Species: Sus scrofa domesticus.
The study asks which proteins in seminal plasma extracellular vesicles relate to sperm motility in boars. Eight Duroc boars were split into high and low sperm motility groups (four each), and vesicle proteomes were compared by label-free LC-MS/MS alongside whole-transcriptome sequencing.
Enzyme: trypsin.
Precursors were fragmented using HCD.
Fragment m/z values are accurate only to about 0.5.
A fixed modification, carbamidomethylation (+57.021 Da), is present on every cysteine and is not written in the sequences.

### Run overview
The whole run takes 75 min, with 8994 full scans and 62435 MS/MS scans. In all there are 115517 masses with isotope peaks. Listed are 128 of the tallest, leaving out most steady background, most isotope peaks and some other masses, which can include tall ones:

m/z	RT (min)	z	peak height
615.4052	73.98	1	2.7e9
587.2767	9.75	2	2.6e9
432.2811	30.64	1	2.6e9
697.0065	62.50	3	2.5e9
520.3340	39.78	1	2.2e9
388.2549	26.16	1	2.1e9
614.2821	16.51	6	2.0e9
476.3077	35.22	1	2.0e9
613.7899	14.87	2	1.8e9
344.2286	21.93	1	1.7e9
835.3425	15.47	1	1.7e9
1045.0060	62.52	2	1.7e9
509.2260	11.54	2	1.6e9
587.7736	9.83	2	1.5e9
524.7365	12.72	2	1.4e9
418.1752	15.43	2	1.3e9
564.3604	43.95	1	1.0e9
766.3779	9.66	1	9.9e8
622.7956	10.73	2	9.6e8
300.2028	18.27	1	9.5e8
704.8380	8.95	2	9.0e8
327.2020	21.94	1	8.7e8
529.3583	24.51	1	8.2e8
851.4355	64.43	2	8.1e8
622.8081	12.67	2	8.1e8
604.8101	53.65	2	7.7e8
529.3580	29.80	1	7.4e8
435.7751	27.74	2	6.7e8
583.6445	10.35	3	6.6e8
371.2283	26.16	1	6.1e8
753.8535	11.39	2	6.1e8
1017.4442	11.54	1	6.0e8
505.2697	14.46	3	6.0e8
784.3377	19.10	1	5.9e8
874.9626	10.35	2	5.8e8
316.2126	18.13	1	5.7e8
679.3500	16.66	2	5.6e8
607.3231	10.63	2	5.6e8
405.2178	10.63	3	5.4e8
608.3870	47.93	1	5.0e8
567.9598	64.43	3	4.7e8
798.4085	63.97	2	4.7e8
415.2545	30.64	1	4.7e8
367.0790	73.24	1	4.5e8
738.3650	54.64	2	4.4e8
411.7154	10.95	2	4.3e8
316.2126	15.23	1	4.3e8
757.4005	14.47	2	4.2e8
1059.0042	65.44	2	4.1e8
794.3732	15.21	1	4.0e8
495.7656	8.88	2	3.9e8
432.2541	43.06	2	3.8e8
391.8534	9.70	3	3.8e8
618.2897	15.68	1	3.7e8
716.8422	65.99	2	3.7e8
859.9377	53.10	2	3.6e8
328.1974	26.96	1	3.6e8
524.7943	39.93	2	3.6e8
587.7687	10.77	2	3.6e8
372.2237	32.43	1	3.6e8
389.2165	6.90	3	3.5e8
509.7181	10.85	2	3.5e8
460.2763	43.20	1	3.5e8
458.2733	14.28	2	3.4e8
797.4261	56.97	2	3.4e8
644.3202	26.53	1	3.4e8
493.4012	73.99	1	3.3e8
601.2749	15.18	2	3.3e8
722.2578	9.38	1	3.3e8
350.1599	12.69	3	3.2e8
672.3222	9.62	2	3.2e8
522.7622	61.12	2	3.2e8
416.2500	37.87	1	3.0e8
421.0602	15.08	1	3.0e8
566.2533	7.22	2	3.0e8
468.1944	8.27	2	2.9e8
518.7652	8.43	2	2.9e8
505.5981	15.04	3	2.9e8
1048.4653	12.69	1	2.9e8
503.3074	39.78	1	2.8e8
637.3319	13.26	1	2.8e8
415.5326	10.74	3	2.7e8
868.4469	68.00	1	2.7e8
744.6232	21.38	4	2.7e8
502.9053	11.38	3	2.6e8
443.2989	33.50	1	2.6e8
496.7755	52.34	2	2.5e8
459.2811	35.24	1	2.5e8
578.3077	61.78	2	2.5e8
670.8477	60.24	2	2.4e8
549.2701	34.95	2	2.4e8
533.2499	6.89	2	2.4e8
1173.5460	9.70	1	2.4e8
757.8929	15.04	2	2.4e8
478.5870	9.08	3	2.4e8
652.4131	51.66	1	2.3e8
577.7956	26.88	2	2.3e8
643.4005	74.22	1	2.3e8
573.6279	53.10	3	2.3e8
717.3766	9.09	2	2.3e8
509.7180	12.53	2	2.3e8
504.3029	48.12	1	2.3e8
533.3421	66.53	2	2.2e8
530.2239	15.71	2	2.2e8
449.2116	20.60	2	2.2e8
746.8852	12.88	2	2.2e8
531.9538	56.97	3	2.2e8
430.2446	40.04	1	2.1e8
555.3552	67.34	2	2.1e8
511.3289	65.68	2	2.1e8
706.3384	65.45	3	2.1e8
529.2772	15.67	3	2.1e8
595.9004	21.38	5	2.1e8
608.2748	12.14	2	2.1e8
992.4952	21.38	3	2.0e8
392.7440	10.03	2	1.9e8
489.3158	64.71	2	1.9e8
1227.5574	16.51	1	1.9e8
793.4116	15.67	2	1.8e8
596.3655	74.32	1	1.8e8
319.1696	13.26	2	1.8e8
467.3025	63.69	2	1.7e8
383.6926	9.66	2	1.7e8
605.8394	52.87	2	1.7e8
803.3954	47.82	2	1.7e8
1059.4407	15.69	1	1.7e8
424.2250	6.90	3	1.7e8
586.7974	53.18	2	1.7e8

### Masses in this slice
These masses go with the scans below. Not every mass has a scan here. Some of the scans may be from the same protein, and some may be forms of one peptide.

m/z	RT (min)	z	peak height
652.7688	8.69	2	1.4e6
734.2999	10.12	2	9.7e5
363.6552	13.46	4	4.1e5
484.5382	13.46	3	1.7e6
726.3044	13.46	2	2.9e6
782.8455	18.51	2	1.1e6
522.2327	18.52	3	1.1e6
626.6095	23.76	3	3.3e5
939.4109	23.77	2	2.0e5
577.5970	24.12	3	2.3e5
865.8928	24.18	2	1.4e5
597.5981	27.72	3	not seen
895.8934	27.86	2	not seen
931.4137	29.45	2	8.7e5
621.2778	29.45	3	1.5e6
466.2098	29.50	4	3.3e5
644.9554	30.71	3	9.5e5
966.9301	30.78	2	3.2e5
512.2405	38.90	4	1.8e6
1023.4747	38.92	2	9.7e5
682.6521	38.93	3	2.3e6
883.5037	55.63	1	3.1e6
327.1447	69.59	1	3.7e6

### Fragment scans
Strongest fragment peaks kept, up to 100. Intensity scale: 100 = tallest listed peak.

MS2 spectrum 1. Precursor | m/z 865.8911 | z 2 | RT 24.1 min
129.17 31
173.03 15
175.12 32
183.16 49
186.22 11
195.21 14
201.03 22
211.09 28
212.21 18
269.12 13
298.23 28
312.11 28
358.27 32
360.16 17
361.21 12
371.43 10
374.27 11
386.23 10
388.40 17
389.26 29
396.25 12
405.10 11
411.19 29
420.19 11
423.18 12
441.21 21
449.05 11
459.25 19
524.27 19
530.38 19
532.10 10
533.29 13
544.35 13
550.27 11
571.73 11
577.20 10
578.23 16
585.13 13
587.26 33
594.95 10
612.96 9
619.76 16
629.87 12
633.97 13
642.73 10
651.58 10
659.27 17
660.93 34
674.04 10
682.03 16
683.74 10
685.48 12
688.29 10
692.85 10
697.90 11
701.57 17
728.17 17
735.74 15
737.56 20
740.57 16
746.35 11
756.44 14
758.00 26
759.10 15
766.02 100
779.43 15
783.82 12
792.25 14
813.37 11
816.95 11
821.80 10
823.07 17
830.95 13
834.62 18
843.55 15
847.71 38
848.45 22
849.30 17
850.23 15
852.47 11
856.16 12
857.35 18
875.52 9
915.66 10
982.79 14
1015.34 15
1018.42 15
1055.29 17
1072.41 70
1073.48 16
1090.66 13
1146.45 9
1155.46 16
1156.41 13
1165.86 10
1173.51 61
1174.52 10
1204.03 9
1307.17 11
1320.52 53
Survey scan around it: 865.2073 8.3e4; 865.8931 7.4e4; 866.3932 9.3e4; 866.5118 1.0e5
Peak annotations: 175.12 -> y1 | 312.11 -> y2 | 441.21 -> y3 | 578.23 -> y4 | 852.47 -> y6 | 1015.34 -> y7 | 1072.41 -> y8 | 1173.51 -> y9 | 587.26 -> y9++ | 1320.52 -> y10 | 660.93 -> y10++ | 766.02 -> y12++ | 201.03 -> b2 | 298.23 -> b3 | 411.19 -> b4 | 659.27 -> b6 | 423.18 -> y3-H2O | 1155.46 -> y9-H2O | 183.16 -> b2-H2O | 173.03 -> a2 | 1073.48 -> y8 M+1 | 1174.52 -> y9 M+1
Best match: AEPLFTGYCNHEHR
Certainty: 99%
Not ruled out: none
Protein: Beta-hexosaminidase subunit beta (HEXB, Q29548)

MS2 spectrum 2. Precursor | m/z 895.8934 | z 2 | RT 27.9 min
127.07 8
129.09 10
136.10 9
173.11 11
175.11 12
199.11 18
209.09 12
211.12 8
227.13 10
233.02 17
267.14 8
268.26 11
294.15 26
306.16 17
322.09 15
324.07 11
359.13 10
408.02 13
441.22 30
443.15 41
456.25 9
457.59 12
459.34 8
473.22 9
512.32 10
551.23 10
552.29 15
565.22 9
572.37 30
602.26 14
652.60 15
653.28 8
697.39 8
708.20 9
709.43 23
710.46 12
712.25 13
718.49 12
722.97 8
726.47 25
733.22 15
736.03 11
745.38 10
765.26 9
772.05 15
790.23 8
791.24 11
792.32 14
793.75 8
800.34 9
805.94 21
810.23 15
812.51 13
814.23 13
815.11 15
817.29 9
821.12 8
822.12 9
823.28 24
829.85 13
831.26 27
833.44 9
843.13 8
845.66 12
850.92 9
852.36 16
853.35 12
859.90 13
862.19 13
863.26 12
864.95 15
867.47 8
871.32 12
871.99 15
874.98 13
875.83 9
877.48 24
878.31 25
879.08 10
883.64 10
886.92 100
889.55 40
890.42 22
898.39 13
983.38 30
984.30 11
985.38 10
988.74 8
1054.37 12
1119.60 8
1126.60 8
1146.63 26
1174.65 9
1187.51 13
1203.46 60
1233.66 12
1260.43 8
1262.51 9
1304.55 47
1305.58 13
Peak annotations: 306.16 -> y2 | 443.15 -> y3 | 572.37 -> y4 | 709.43 -> y5 | 823.28 -> y6 | 983.38 -> y7 | 1146.63 -> y8 | 1203.46 -> y9 | 1304.55 -> y10 | 726.47 -> y11++ | 227.13 -> b2 | 209.09 -> b2-H2O | 322.09 -> b3-H2O | 199.11 -> a2 | 459.34 -> a4 | 886.92 -> precursor-H2O++ | 136.10 -> imm Y | 710.46 -> y5 M+1 | 984.30 -> y7 M+1 | 1305.58 -> y10 M+1
Best match: EPLFTGYCNHEHRM
Certainty: 99%
Not ruled out: none
Protein: Beta-hexosaminidase subunit beta (HEXB, Q29548)

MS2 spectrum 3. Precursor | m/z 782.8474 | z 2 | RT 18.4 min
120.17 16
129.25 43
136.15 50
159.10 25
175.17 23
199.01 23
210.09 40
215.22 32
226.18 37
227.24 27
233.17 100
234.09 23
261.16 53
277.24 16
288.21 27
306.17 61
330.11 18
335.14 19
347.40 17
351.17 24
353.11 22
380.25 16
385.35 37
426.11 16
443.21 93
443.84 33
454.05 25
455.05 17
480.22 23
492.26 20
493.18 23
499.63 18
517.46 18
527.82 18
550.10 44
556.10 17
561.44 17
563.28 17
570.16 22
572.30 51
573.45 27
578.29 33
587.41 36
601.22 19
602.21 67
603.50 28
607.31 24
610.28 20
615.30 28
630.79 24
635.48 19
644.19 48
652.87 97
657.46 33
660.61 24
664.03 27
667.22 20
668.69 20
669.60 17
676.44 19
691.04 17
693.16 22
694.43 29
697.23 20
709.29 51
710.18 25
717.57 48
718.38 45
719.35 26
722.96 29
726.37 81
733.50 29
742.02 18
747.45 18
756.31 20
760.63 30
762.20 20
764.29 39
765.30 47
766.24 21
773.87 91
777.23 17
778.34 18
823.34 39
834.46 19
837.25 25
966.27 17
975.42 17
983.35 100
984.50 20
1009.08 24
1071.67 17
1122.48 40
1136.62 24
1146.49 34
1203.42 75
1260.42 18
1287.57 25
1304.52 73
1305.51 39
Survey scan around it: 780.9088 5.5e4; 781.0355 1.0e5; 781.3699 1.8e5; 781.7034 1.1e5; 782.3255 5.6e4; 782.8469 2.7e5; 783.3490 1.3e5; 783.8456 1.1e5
Against scan 2, the neutral mass is about 226.09 Da lighter. Recurring here: that scan's y4, y5, y6, y7, y8, y9, y10 and y11++.
Peak annotations: 306.17 -> y2 | 443.21 -> y3 | 572.30 -> y4 | 709.29 -> y5 | 823.34 -> y6 | 983.35 -> y7 | 492.26 -> y7++ | 1146.49 -> y8 | 1203.42 -> y9 | 602.21 -> y9++ | 1304.52 -> y10 | 652.87 -> y10++ | 726.37 -> y11++ | 261.16 -> b2 | 1122.48 -> b9 | 288.21 -> y2-H2O | 975.42 -> b8-H2O | 233.17 -> a2 | 773.87 -> precursor-H2O++ | 120.17 -> imm F | 136.15 -> imm Y | 710.18 -> y5 M+1 | 984.50 -> y7 M+1 | 1305.51 -> y10 M+1
Best match: LFTGYCNHEHRM
Certainty: 99%
Not ruled out: none
Protein: Beta-hexosaminidase subunit beta (HEXB, Q29548)

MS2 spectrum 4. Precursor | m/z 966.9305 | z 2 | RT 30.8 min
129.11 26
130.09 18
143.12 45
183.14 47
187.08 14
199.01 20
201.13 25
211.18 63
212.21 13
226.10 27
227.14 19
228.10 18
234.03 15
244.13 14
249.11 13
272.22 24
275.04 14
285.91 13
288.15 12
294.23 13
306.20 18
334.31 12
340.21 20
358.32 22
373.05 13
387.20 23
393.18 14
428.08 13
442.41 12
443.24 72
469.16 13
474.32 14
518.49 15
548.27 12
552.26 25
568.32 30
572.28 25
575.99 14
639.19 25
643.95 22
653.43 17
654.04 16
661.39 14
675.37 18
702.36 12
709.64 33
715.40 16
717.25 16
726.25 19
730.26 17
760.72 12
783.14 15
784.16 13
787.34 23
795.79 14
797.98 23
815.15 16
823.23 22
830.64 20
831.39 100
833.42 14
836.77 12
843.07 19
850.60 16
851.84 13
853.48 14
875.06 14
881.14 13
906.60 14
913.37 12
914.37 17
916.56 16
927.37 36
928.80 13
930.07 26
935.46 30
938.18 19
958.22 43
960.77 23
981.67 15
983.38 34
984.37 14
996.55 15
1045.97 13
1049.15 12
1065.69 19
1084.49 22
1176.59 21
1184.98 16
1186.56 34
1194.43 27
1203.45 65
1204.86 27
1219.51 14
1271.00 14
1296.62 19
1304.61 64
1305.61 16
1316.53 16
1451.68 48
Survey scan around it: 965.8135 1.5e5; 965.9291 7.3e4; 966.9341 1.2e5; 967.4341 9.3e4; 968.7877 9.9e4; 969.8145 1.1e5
Relative to scan 2, the neutral mass is about 142.07 Da heavier. The peaks in common include scan 2's y2, y3, y4, y5, y6, y7, y9 and y10.
Peak annotations: 306.20 -> y2 | 443.24 -> y3 | 572.28 -> y4 | 709.64 -> y5 | 823.23 -> y6 | 983.38 -> y7 | 1203.45 -> y9 | 1304.61 -> y10 | 1451.68 -> y11 | 783.14 -> y12++ | 831.39 -> y13++ | 143.12 -> b2 | 272.22 -> b3 | 730.26 -> b7 | 787.34 -> b8 | 288.15 -> y2-H2O | 244.13 -> a3 | 702.36 -> a7 | 958.22 -> precursor-H2O++ | 984.37 -> y7 M+1 | 1305.61 -> y10 M+1
Best match: AAEPLFTGYCNHEHRM
Certainty: 99%
Not ruled out: none
Protein: Beta-hexosaminidase subunit beta (HEXB, Q29548)

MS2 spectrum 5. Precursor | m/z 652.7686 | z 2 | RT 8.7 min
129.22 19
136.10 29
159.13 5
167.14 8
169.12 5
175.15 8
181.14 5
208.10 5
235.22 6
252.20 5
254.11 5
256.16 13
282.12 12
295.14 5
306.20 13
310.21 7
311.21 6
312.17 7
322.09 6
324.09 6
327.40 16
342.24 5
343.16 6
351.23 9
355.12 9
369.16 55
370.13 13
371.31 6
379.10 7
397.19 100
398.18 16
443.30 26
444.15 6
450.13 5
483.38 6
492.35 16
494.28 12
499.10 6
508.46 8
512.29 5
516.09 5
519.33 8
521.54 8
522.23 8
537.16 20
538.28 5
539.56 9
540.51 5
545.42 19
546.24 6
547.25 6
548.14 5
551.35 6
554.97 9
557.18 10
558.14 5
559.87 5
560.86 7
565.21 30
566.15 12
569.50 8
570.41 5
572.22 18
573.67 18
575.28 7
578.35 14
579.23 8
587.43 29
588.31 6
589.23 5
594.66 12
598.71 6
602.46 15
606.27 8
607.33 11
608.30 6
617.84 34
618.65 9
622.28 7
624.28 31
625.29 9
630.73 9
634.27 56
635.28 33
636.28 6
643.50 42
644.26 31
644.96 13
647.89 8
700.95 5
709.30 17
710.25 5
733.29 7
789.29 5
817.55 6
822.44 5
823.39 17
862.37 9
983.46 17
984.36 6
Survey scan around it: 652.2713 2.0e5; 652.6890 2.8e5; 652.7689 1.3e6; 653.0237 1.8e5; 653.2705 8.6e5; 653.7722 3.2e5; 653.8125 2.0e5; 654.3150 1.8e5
Relative to scan 3, the neutral mass is about 260.16 Da lighter. The peaks in common include that scan's y2, y3, y4, y5, y6, y7, y7++ and y9++. Moved by the same mass: that scan's b9 to 862.37 (b7 here).
Peak annotations: 306.20 -> y2 | 443.30 -> y3 | 572.22 -> y4 | 709.30 -> y5 | 355.12 -> y5++ | 823.39 -> y6 | 983.46 -> y7 | 492.35 -> y7++ | 573.67 -> y8++ | 602.46 -> y9++ | 159.13 -> b2 | 322.09 -> b3 | 733.29 -> b6 | 862.37 -> b7 | 578.35 -> b9++ or b5-H2O | 643.50 -> precursor-H2O++ | 136.10 -> imm Y | 444.15 -> y3 M+1 | 710.25 -> y5 M+1 | 984.36 -> y7 M+1
Best match: TGYCNHEHRM
Certainty: 99%
Not ruled out: none
Protein: Beta-hexosaminidase subunit beta (HEXB, Q29548)

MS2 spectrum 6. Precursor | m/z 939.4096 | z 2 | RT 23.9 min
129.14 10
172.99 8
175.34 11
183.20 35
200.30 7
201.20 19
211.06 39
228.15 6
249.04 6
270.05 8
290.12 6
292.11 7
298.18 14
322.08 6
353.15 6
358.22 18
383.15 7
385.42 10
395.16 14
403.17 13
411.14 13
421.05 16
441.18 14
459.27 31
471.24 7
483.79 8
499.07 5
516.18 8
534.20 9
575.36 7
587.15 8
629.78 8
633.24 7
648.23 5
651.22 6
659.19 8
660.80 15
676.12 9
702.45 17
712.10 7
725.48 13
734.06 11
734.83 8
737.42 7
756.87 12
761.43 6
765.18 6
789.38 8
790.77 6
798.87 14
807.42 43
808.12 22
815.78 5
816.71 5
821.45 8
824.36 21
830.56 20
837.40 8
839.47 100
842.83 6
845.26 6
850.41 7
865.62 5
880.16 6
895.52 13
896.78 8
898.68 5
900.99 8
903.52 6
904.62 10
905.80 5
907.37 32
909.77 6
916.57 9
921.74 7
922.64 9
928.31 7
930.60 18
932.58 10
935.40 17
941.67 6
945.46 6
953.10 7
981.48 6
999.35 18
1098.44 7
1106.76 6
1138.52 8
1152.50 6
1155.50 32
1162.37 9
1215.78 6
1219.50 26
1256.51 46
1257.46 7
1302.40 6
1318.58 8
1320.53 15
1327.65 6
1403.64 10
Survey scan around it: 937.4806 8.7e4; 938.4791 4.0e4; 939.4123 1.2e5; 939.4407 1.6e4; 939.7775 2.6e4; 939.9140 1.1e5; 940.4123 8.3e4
Relative to scan 1, this peptide measures about 147.04 Da heavier. Shared peaks include scan 1's b2, b3 and b4. Moved by the same mass: that scan's y1 to 322.08 (y2 here), y2 to 459.27 (y3 here), y6 to 999.35 (y7 here), y7 to 1162.37 (y8 here), y8 to 1219.50 (y9 here).
Peak annotations: 322.08 -> y2 | 459.27 -> y3 | 839.47 -> y6 | 999.35 -> y7 | 1162.37 -> y8 | 1219.50 -> y9 | 1320.53 -> y10 | 660.80 -> y10++ | 201.20 -> b2 | 298.18 -> b3 | 411.14 -> b4 | 441.18 -> y3-H2O | 821.45 -> y6-H2O | 981.48 -> y7-H2O | 830.56 -> y13-H2O++ | 183.20 -> b2-H2O | 270.05 -> a3 | 725.48 -> y5 or y11-H2O++ | 930.60 -> precursor-H2O++
Best match: AEPLFTGYCNHEHRM(ox)
Certainty: 99%
Not ruled out: none
Protein: Beta-hexosaminidase subunit beta (HEXB, Q29548)

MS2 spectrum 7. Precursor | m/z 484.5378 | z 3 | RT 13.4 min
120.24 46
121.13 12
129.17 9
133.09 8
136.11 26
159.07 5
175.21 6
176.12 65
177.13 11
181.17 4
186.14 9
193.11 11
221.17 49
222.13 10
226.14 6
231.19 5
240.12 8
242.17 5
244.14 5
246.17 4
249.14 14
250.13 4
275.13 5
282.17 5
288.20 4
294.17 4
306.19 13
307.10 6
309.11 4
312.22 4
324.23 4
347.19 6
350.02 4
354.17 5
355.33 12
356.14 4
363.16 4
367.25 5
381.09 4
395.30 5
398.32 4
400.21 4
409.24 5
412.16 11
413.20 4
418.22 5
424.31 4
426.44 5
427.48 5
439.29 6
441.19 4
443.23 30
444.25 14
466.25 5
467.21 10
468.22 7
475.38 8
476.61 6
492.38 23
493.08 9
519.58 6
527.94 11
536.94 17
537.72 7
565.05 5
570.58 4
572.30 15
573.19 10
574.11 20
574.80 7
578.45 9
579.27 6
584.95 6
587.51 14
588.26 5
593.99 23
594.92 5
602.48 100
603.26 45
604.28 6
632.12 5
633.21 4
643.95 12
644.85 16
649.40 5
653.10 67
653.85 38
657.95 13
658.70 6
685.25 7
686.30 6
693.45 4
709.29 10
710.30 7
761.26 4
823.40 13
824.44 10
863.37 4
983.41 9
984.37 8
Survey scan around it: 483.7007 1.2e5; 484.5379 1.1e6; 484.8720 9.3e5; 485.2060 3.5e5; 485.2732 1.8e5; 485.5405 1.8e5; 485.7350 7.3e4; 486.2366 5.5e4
Compared with scan 3, the neutral mass is about 113.09 Da lighter. Recurring here: scan 3's y3, y4, y5, y6, y7, y7++, y9++ and y10++.
Peak annotations: 443.23 -> y3 | 572.30 -> y4 | 709.29 -> y5 | 355.33 -> y5++ | 823.40 -> y6 | 412.16 -> y6++ | 983.41 -> y7 | 492.38 -> y7++ | 602.48 -> y9++ | 653.10 -> y10++ | 249.14 -> b2 | 643.95 -> y10-H2O++ | 221.17 -> a2 | 306.19 -> y2 or b3 | 574.11 -> y8++ or b9++ | 120.24 -> imm F | 136.11 -> imm Y
Best match: FTGYCNHEHRM
Certainty: 99%
Not ruled out: none
Protein: Beta-hexosaminidase subunit beta (HEXB, Q29548)

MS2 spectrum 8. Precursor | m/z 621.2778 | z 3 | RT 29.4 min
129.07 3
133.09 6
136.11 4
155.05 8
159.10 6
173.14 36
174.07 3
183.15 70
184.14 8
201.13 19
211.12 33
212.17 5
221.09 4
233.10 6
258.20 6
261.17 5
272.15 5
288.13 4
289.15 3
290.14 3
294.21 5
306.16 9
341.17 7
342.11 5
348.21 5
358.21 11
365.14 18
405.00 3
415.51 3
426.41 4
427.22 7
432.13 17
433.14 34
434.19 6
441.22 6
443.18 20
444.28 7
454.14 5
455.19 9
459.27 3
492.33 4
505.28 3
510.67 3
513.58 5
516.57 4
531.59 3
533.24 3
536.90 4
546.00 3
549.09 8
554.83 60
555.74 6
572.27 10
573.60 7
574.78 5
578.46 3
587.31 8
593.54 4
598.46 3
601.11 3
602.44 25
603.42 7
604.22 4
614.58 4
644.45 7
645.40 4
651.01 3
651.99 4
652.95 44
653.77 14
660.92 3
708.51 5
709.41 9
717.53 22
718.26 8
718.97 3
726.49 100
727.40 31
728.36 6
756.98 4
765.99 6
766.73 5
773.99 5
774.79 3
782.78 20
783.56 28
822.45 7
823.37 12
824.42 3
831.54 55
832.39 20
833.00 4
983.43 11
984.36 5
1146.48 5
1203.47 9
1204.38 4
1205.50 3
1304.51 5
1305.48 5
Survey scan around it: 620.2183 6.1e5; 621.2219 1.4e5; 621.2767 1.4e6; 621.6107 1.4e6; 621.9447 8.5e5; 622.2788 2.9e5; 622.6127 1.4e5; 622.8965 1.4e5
Against scan 6, the neutral mass is about 15.99 Da lighter. Recurring here: scan 6's b2. Shifted by that mass: scan 6's y2 to 306.16, y3 to 443.18, y6 to 823.37, y7 to 983.43, y8 to 1146.48.
Peak annotations: 306.16 -> y2 | 443.18 -> y3 | 572.27 -> y4 | 709.41 -> y5 | 823.37 -> y6 | 983.43 -> y7 | 492.33 -> y7++ | 1146.48 -> y8 | 1203.47 -> y9 | 602.44 -> y9++ | 1304.51 -> y10 | 652.95 -> y10++ | 726.49 -> y11++ | 782.78 -> y12++ | 831.54 -> y13++ | 554.83 -> y13+++ | 201.13 -> b2 | 288.13 -> y2-H2O | 717.53 -> y11-H2O++ | 183.15 -> b2-H2O | 173.14 -> a2 | 136.11 -> imm Y | 444.28 -> y3 M+1 | 824.42 -> y6 M+1 | 984.36 -> y7 M+1 | 1204.38 -> y9 M+1 | 1305.48 -> y10 M+1
Best match: AEPLFTGYCNHEHRM
Certainty: 99%
Not ruled out: none
Protein: Beta-hexosaminidase subunit beta (HEXB, Q29548)

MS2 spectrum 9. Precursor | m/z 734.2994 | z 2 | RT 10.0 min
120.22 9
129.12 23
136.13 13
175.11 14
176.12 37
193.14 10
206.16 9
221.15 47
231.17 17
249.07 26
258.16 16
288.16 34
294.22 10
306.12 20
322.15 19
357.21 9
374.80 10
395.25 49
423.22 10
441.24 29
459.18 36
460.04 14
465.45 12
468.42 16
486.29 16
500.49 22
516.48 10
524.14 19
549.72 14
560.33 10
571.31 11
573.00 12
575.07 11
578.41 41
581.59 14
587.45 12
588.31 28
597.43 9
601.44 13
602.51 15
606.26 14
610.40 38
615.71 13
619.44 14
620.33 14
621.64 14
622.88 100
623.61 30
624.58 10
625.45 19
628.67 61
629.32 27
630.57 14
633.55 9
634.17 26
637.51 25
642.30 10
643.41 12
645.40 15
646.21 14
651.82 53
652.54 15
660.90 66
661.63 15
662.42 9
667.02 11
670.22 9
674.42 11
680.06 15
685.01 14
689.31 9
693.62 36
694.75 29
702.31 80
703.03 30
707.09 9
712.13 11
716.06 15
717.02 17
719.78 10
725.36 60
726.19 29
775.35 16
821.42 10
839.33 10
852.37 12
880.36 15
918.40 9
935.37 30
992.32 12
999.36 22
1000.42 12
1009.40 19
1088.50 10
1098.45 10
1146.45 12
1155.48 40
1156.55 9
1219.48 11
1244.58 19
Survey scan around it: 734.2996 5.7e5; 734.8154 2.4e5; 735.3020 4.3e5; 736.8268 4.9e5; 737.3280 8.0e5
Compared with scan 7, the neutral mass is about 15.99 Da heavier. Shared peaks include that scan's b2. Shifted by that mass, divided by the ion's charge: that scan's y3 to 459.18, y4 to 588.31, y6 to 839.33, y7 to 999.36, y9++ to 610.40.
Peak annotations: 322.15 -> y2 | 459.18 -> y3 | 588.31 -> y4 | 839.33 -> y6 | 999.36 -> y7 | 1219.48 -> y9 | 610.40 -> y9++ | 660.90 -> y10++ | 249.07 -> b2 | 306.12 -> b3 | 629.32 -> b5 | 880.36 -> b7 | 1009.40 -> b8 | 1146.45 -> b9 | 571.31 -> y4-NH3 | 821.42 -> y6-H2O | 231.17 -> b2-H2O | 288.16 -> b3-H2O | 221.15 -> a2 | 441.24 -> a4 or y3-H2O | 651.82 -> b10++ or y10-H2O++ | 136.13 -> imm Y | 460.04 -> y3 M+1 | 1000.42 -> y7 M+1
Best match: FTGYCNHEHRM(ox)
Certainty: 99%
Not ruled out: none
Protein: Beta-hexosaminidase subunit beta (HEXB, Q29548)

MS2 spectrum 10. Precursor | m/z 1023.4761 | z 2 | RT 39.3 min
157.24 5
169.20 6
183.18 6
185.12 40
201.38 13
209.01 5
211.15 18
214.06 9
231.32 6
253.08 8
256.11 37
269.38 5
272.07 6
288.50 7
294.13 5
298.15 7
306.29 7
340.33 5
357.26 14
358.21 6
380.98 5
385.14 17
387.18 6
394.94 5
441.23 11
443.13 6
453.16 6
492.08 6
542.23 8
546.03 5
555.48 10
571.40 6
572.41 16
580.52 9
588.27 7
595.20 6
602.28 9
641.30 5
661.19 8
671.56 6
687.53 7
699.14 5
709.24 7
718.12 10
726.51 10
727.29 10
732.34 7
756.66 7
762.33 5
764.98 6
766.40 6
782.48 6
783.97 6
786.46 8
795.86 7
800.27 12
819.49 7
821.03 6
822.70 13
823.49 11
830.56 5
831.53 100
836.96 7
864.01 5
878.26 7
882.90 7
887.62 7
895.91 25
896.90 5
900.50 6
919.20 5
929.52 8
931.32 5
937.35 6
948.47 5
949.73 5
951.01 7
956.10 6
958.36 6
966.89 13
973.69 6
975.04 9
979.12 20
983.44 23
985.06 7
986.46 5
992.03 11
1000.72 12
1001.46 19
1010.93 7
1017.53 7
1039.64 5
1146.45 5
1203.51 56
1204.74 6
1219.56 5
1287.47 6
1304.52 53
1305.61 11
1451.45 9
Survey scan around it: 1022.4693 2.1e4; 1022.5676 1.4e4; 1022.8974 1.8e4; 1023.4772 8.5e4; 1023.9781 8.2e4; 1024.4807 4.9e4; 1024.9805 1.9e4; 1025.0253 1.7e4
Against scan 4, the neutral mass is about 113.09 Da heavier. The peaks in common include that scan's y3, y4, y5, y7, y9, y10, y11 and y13++. Moved by the same mass: scan 4's b2 to 256.11 (b3 here), b3 to 385.14 (b4 here), b8 to 900.50 (b9 here).
Peak annotations: 306.29 -> y2 | 443.13 -> y3 | 572.41 -> y4 | 709.24 -> y5 | 983.44 -> y7 | 1146.45 -> y8 | 1203.51 -> y9 | 602.28 -> y9++ | 1304.52 -> y10 | 1451.45 -> y11 | 726.51 -> y11++ | 831.53 -> y13++ | 895.91 -> y14++ | 966.89 -> y16++ | 185.12 -> b2 | 256.11 -> b3 | 385.14 -> b4 | 900.50 -> b9 | 1287.47 -> y10-NH3 | 157.24 -> a2 | 357.26 -> a4 | 1305.61 -> y10 M+1
Best match: IAAEPLFTGYCNHEHRM
Certainty: 99%
Not ruled out: none
Protein: Beta-hexosaminidase subunit beta (HEXB, Q29548)

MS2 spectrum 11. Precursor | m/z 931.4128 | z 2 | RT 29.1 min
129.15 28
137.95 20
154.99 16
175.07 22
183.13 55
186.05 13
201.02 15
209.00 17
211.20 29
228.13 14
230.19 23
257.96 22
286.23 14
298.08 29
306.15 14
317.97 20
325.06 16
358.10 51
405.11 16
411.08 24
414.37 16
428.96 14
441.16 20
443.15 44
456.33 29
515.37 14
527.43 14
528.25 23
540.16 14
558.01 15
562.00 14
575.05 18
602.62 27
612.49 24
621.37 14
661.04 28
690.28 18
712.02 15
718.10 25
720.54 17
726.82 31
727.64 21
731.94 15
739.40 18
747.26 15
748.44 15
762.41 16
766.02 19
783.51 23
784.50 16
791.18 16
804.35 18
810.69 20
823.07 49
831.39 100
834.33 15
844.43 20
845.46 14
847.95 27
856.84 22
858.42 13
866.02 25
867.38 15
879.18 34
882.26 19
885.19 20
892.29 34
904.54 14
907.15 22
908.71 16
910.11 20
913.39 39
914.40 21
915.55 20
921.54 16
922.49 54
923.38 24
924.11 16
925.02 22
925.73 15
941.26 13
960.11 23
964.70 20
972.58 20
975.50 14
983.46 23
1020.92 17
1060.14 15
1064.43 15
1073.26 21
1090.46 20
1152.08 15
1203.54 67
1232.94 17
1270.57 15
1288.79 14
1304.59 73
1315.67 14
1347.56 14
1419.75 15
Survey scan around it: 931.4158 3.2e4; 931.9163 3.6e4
The same neutral mass as scan 8, at another charge and at about the same time. Recurring here: scan 8's b2, y2, y3, y6, y7, y9, y10 and y13++.
Peak annotations: 306.15 -> y2 | 443.15 -> y3 | 823.07 -> y6 | 983.46 -> y7 | 1203.54 -> y9 | 1304.59 -> y10 | 831.39 -> y13++ | 201.02 -> b2 | 298.08 -> b3 | 411.08 -> b4 | 879.18 -> b8 | 183.13 -> b2-H2O | 540.16 -> b5-H2O | 922.49 -> precursor-H2O++
Best match: AEPLFTGYCNHEHRM
Certainty: 99%
Not ruled out: none
Protein: Beta-hexosaminidase subunit beta (HEXB, Q29548)

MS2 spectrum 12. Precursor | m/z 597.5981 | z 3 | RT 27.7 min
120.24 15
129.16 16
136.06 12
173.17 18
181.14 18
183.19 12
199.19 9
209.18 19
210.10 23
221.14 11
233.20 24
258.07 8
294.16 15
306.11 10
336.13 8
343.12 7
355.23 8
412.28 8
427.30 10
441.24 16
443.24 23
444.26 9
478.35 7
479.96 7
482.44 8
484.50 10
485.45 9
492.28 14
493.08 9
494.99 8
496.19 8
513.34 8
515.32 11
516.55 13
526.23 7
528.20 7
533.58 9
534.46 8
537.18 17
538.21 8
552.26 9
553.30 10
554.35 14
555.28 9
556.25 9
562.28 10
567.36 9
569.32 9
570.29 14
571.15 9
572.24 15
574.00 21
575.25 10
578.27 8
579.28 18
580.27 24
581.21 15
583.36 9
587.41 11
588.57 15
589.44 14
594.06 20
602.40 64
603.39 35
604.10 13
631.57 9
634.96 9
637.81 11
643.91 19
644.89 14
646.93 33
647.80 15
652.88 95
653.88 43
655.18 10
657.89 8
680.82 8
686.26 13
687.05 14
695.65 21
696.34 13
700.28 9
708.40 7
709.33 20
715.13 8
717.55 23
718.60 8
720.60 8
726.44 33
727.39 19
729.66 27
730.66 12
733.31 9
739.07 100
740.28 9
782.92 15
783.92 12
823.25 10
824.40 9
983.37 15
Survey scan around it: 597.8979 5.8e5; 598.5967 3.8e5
The same neutral mass as scan 2, at another charge and at about the same time. Recurring here: scan 2's y2, y3, y4, y5, y6, y7 and y11++.
Peak annotations: 306.11 -> y2 | 443.24 -> y3 | 572.24 -> y4 | 709.33 -> y5 | 355.23 -> y5++ | 823.25 -> y6 | 412.28 -> y6++ | 983.37 -> y7 | 492.28 -> y7++ | 574.00 -> y8++ | 602.40 -> y9++ | 652.88 -> y10++ | 726.44 -> y11++ | 782.92 -> y12++ | 570.29 -> b5-H2O | 199.19 -> a2 | 120.24 -> imm F | 136.06 -> imm Y | 444.26 -> y3 M+1
Best match: EPLFTGYCNHEHRM
Certainty: 99%
Not ruled out: none
Protein: Beta-hexosaminidase subunit beta (HEXB, Q29548)

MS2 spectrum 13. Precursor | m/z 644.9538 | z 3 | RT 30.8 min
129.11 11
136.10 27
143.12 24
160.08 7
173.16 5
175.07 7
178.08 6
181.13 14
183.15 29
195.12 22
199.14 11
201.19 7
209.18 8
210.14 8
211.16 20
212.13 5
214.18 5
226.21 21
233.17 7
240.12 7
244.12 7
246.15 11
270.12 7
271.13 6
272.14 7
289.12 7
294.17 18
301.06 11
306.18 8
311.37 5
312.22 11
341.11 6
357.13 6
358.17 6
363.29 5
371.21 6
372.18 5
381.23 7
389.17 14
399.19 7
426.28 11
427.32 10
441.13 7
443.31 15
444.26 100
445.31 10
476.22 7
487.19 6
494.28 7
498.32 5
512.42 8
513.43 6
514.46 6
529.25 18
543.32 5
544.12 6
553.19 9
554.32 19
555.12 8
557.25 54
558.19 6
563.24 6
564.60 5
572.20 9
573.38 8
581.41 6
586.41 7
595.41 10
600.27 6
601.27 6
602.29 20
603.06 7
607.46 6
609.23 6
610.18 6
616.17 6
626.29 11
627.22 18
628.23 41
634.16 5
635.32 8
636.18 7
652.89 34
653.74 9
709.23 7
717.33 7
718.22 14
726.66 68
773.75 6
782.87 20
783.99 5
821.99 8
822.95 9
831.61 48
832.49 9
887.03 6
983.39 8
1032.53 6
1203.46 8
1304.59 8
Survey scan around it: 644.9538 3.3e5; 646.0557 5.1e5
The same neutral mass as scan 4, at another charge and at about the same time. Recurring here: scan 4's y3, y4, y5, y7, y9, y10, y12++ and y13++.
Peak annotations: 306.18 -> y2 | 443.31 -> y3 | 572.20 -> y4 | 709.23 -> y5 | 983.39 -> y7 | 1203.46 -> y9 | 602.29 -> y9++ | 1304.59 -> y10 | 652.89 -> y10++ | 726.66 -> y11++ | 782.87 -> y12++ | 831.61 -> y13++ | 143.12 -> b2 | 272.14 -> b3 | 595.41 -> b15+++ | 289.12 -> y2-NH3 | 426.28 -> y3-NH3 | 554.32 -> y4-H2O | 244.12 -> a3 | 136.10 -> imm Y
Best match: AAEPLFTGYCNHEHRM
Certainty: 99%
Not ruled out: none
Protein: Beta-hexosaminidase subunit beta (HEXB, Q29548)

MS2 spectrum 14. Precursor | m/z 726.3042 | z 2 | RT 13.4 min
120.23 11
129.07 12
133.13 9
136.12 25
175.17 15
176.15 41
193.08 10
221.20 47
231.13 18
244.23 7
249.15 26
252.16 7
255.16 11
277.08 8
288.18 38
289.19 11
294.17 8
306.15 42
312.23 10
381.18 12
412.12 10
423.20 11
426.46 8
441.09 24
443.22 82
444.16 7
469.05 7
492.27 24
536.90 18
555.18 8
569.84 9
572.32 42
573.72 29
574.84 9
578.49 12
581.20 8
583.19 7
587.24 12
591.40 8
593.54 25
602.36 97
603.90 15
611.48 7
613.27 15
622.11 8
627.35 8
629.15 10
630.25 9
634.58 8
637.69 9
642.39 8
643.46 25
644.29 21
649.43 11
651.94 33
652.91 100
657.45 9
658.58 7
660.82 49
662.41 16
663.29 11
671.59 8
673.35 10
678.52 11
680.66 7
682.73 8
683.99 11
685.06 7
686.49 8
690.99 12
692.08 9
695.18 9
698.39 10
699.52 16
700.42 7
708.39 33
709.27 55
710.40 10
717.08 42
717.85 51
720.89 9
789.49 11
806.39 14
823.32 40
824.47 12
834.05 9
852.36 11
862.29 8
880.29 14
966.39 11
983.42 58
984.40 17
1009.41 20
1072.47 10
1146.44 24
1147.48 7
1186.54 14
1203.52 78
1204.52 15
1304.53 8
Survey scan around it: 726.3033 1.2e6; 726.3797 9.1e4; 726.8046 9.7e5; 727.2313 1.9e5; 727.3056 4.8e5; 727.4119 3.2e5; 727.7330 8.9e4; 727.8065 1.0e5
Same neutral mass as scan 7, at another charge and at about the same time. Shared peaks include scan 7's y3, y4, y5, y6, y7, y7++, y9++ and y10++.
Peak annotations: 443.22 -> y3 | 572.32 -> y4 | 709.27 -> y5 | 823.32 -> y6 | 983.42 -> y7 | 492.27 -> y7++ | 1203.52 -> y9 | 602.36 -> y9++ | 1304.53 -> y10 | 652.91 -> y10++ | 249.15 -> b2 | 629.15 -> b5 | 880.29 -> b7 | 1009.41 -> b8 | 651.94 -> b10++ | 555.18 -> y4-NH3 | 966.39 -> y7-NH3 | 231.13 -> b2-H2O | 862.29 -> b7-H2O | 221.20 -> a2 | 852.36 -> a7 | 288.18 -> b3-H2O or y2-H2O | 306.15 -> y2 or b3 | 573.72 -> y8++ or b9++ | 1146.44 -> y8 or b9 | 717.08 -> precursor-H2O++ | 136.12 -> imm Y | 444.16 -> y3 M+1 | 710.40 -> y5 M+1 | 824.47 -> y6 M+1 | 984.40 -> y7 M+1 | 1204.52 -> y9 M+1
Best match: FTGYCNHEHRM
Certainty: 99%
Not ruled out: none
Protein: Beta-hexosaminidase subunit beta (HEXB, Q29548)

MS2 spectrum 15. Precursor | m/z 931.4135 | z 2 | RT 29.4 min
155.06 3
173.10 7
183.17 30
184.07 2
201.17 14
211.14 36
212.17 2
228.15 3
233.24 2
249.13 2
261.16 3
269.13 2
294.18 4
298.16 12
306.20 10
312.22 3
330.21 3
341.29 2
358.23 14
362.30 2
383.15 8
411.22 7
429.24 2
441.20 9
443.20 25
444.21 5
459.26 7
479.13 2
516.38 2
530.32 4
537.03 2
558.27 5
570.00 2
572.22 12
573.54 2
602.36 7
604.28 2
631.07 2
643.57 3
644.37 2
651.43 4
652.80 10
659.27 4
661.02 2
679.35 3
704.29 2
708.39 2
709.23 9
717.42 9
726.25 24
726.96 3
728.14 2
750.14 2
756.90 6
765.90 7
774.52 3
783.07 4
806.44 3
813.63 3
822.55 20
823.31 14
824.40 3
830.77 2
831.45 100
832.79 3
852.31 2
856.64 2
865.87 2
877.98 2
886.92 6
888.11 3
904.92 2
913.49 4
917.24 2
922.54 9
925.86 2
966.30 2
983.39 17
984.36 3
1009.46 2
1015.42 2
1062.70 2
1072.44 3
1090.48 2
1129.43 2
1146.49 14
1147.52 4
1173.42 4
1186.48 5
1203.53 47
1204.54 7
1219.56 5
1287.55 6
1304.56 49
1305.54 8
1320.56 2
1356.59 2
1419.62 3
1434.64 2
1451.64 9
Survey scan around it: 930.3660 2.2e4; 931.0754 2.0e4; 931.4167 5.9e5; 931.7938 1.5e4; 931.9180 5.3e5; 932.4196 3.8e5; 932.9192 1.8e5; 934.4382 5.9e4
The same neutral mass as scan 8, in a different charge state and at about the same time. Recurring here: scan 8's y7, y8, y9, y9++, y10, y10++, y11++ and y13++.
Peak annotations: 306.20 -> y2 | 443.20 -> y3 | 572.22 -> y4 | 709.23 -> y5 | 983.39 -> y7 | 1146.49 -> y8 | 1203.53 -> y9 | 602.36 -> y9++ | 1304.56 -> y10 | 652.80 -> y10++ | 1451.64 -> y11 | 726.25 -> y11++ | 831.45 -> y13++ | 201.17 -> b2 | 298.16 -> b3 | 411.22 -> b4 | 558.27 -> b5 | 659.27 -> b6 | 1419.62 -> b12 | 806.44 -> y6-NH3 | 1186.48 -> y9-NH3 | 1287.55 -> y10-NH3 | 717.42 -> y11-H2O++ | 822.55 -> y13-H2O++ | 183.17 -> b2-H2O | 173.10 -> a2 | 383.15 -> a4 | 530.32 -> a5 | 922.54 -> precursor-H2O++ | 444.21 -> y3 M+1 | 984.36 -> y7 M+1 | 1147.52 -> y8 M+1 | 1204.54 -> y9 M+1 | 1305.54 -> y10 M+1
Best match: AEPLFTGYCNHEHRM
Certainty: 99%
Not ruled out: none
Protein: Beta-hexosaminidase subunit beta (HEXB, Q29548)

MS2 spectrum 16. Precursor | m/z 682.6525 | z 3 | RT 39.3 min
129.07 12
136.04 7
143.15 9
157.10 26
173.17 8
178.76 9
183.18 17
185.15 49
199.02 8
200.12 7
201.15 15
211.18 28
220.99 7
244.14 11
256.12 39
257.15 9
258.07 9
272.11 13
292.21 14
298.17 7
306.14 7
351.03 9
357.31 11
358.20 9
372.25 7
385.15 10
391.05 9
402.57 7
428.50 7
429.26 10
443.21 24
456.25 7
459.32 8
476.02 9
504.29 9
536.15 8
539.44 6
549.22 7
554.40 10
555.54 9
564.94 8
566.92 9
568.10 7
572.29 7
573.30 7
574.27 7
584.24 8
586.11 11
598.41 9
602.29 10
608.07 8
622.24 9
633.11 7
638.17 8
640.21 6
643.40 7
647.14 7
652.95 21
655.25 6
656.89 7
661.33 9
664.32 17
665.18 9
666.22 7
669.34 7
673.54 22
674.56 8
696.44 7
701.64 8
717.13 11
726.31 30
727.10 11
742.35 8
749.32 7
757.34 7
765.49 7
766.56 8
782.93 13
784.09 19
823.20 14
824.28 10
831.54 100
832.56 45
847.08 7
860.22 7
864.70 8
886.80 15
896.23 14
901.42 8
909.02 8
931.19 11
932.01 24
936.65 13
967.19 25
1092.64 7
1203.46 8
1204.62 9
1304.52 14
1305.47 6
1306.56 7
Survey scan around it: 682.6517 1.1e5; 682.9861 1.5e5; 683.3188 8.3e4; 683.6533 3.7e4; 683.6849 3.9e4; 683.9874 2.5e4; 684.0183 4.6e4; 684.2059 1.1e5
Same neutral mass as scan 10, in a different charge state and at about the same time. The peaks in common include that scan's y4, y9, y9++, y10, y11++, y13++, y14++ and y16++.
Peak annotations: 306.14 -> y2 | 443.21 -> y3 | 572.29 -> y4 | 1203.46 -> y9 | 602.29 -> y9++ | 1304.52 -> y10 | 652.95 -> y10++ | 726.31 -> y11++ | 782.93 -> y12++ | 831.54 -> y13++ | 896.23 -> y14++ | 967.19 -> y16++ | 185.15 -> b2 | 256.12 -> b3 | 385.15 -> b4 | 742.35 -> b7 | 669.34 -> b12++ | 157.10 -> a2 | 136.04 -> imm Y | 1305.47 -> y10 M+1
Best match: IAAEPLFTGYCNHEHRM
Certainty: 99%
Not ruled out: none
Protein: Beta-hexosaminidase subunit beta (HEXB, Q29548)

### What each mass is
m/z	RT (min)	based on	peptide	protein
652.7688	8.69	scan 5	TGYCNHEHRM	HEXB
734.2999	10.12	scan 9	FTGYCNHEHRM(ox)	HEXB
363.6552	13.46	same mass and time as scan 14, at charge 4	FTGYCNHEHRM	HEXB
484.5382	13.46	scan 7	FTGYCNHEHRM	HEXB
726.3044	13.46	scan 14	FTGYCNHEHRM	HEXB
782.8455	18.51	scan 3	LFTGYCNHEHRM	HEXB
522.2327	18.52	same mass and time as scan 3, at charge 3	LFTGYCNHEHRM	HEXB
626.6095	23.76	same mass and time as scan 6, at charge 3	AEPLFTGYCNHEHRM(ox)	HEXB
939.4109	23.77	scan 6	AEPLFTGYCNHEHRM(ox)	HEXB
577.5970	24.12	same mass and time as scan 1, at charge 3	AEPLFTGYCNHEHR	HEXB
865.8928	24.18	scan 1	AEPLFTGYCNHEHR	HEXB
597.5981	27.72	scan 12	EPLFTGYCNHEHRM	HEXB
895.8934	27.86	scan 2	EPLFTGYCNHEHRM	HEXB
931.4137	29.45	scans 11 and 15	AEPLFTGYCNHEHRM	HEXB
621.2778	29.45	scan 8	AEPLFTGYCNHEHRM	HEXB
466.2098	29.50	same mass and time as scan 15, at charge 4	AEPLFTGYCNHEHRM	HEXB
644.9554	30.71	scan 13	AAEPLFTGYCNHEHRM	HEXB
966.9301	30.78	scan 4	AAEPLFTGYCNHEHRM	HEXB
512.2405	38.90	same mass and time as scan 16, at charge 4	IAAEPLFTGYCNHEHRM	HEXB
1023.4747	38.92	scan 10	IAAEPLFTGYCNHEHRM	HEXB
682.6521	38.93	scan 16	IAAEPLFTGYCNHEHRM	HEXB
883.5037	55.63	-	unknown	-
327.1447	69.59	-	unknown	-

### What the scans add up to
- Scans 1, 2, 3, 4, 5, 6, 7, 8, 9, 10, 11, 12, 13, 14, 15 and 16: 8 peptides of Beta-hexosaminidase subunit beta (HEXB, Q29548). These scans cover residues 515-531 of its 531 residues.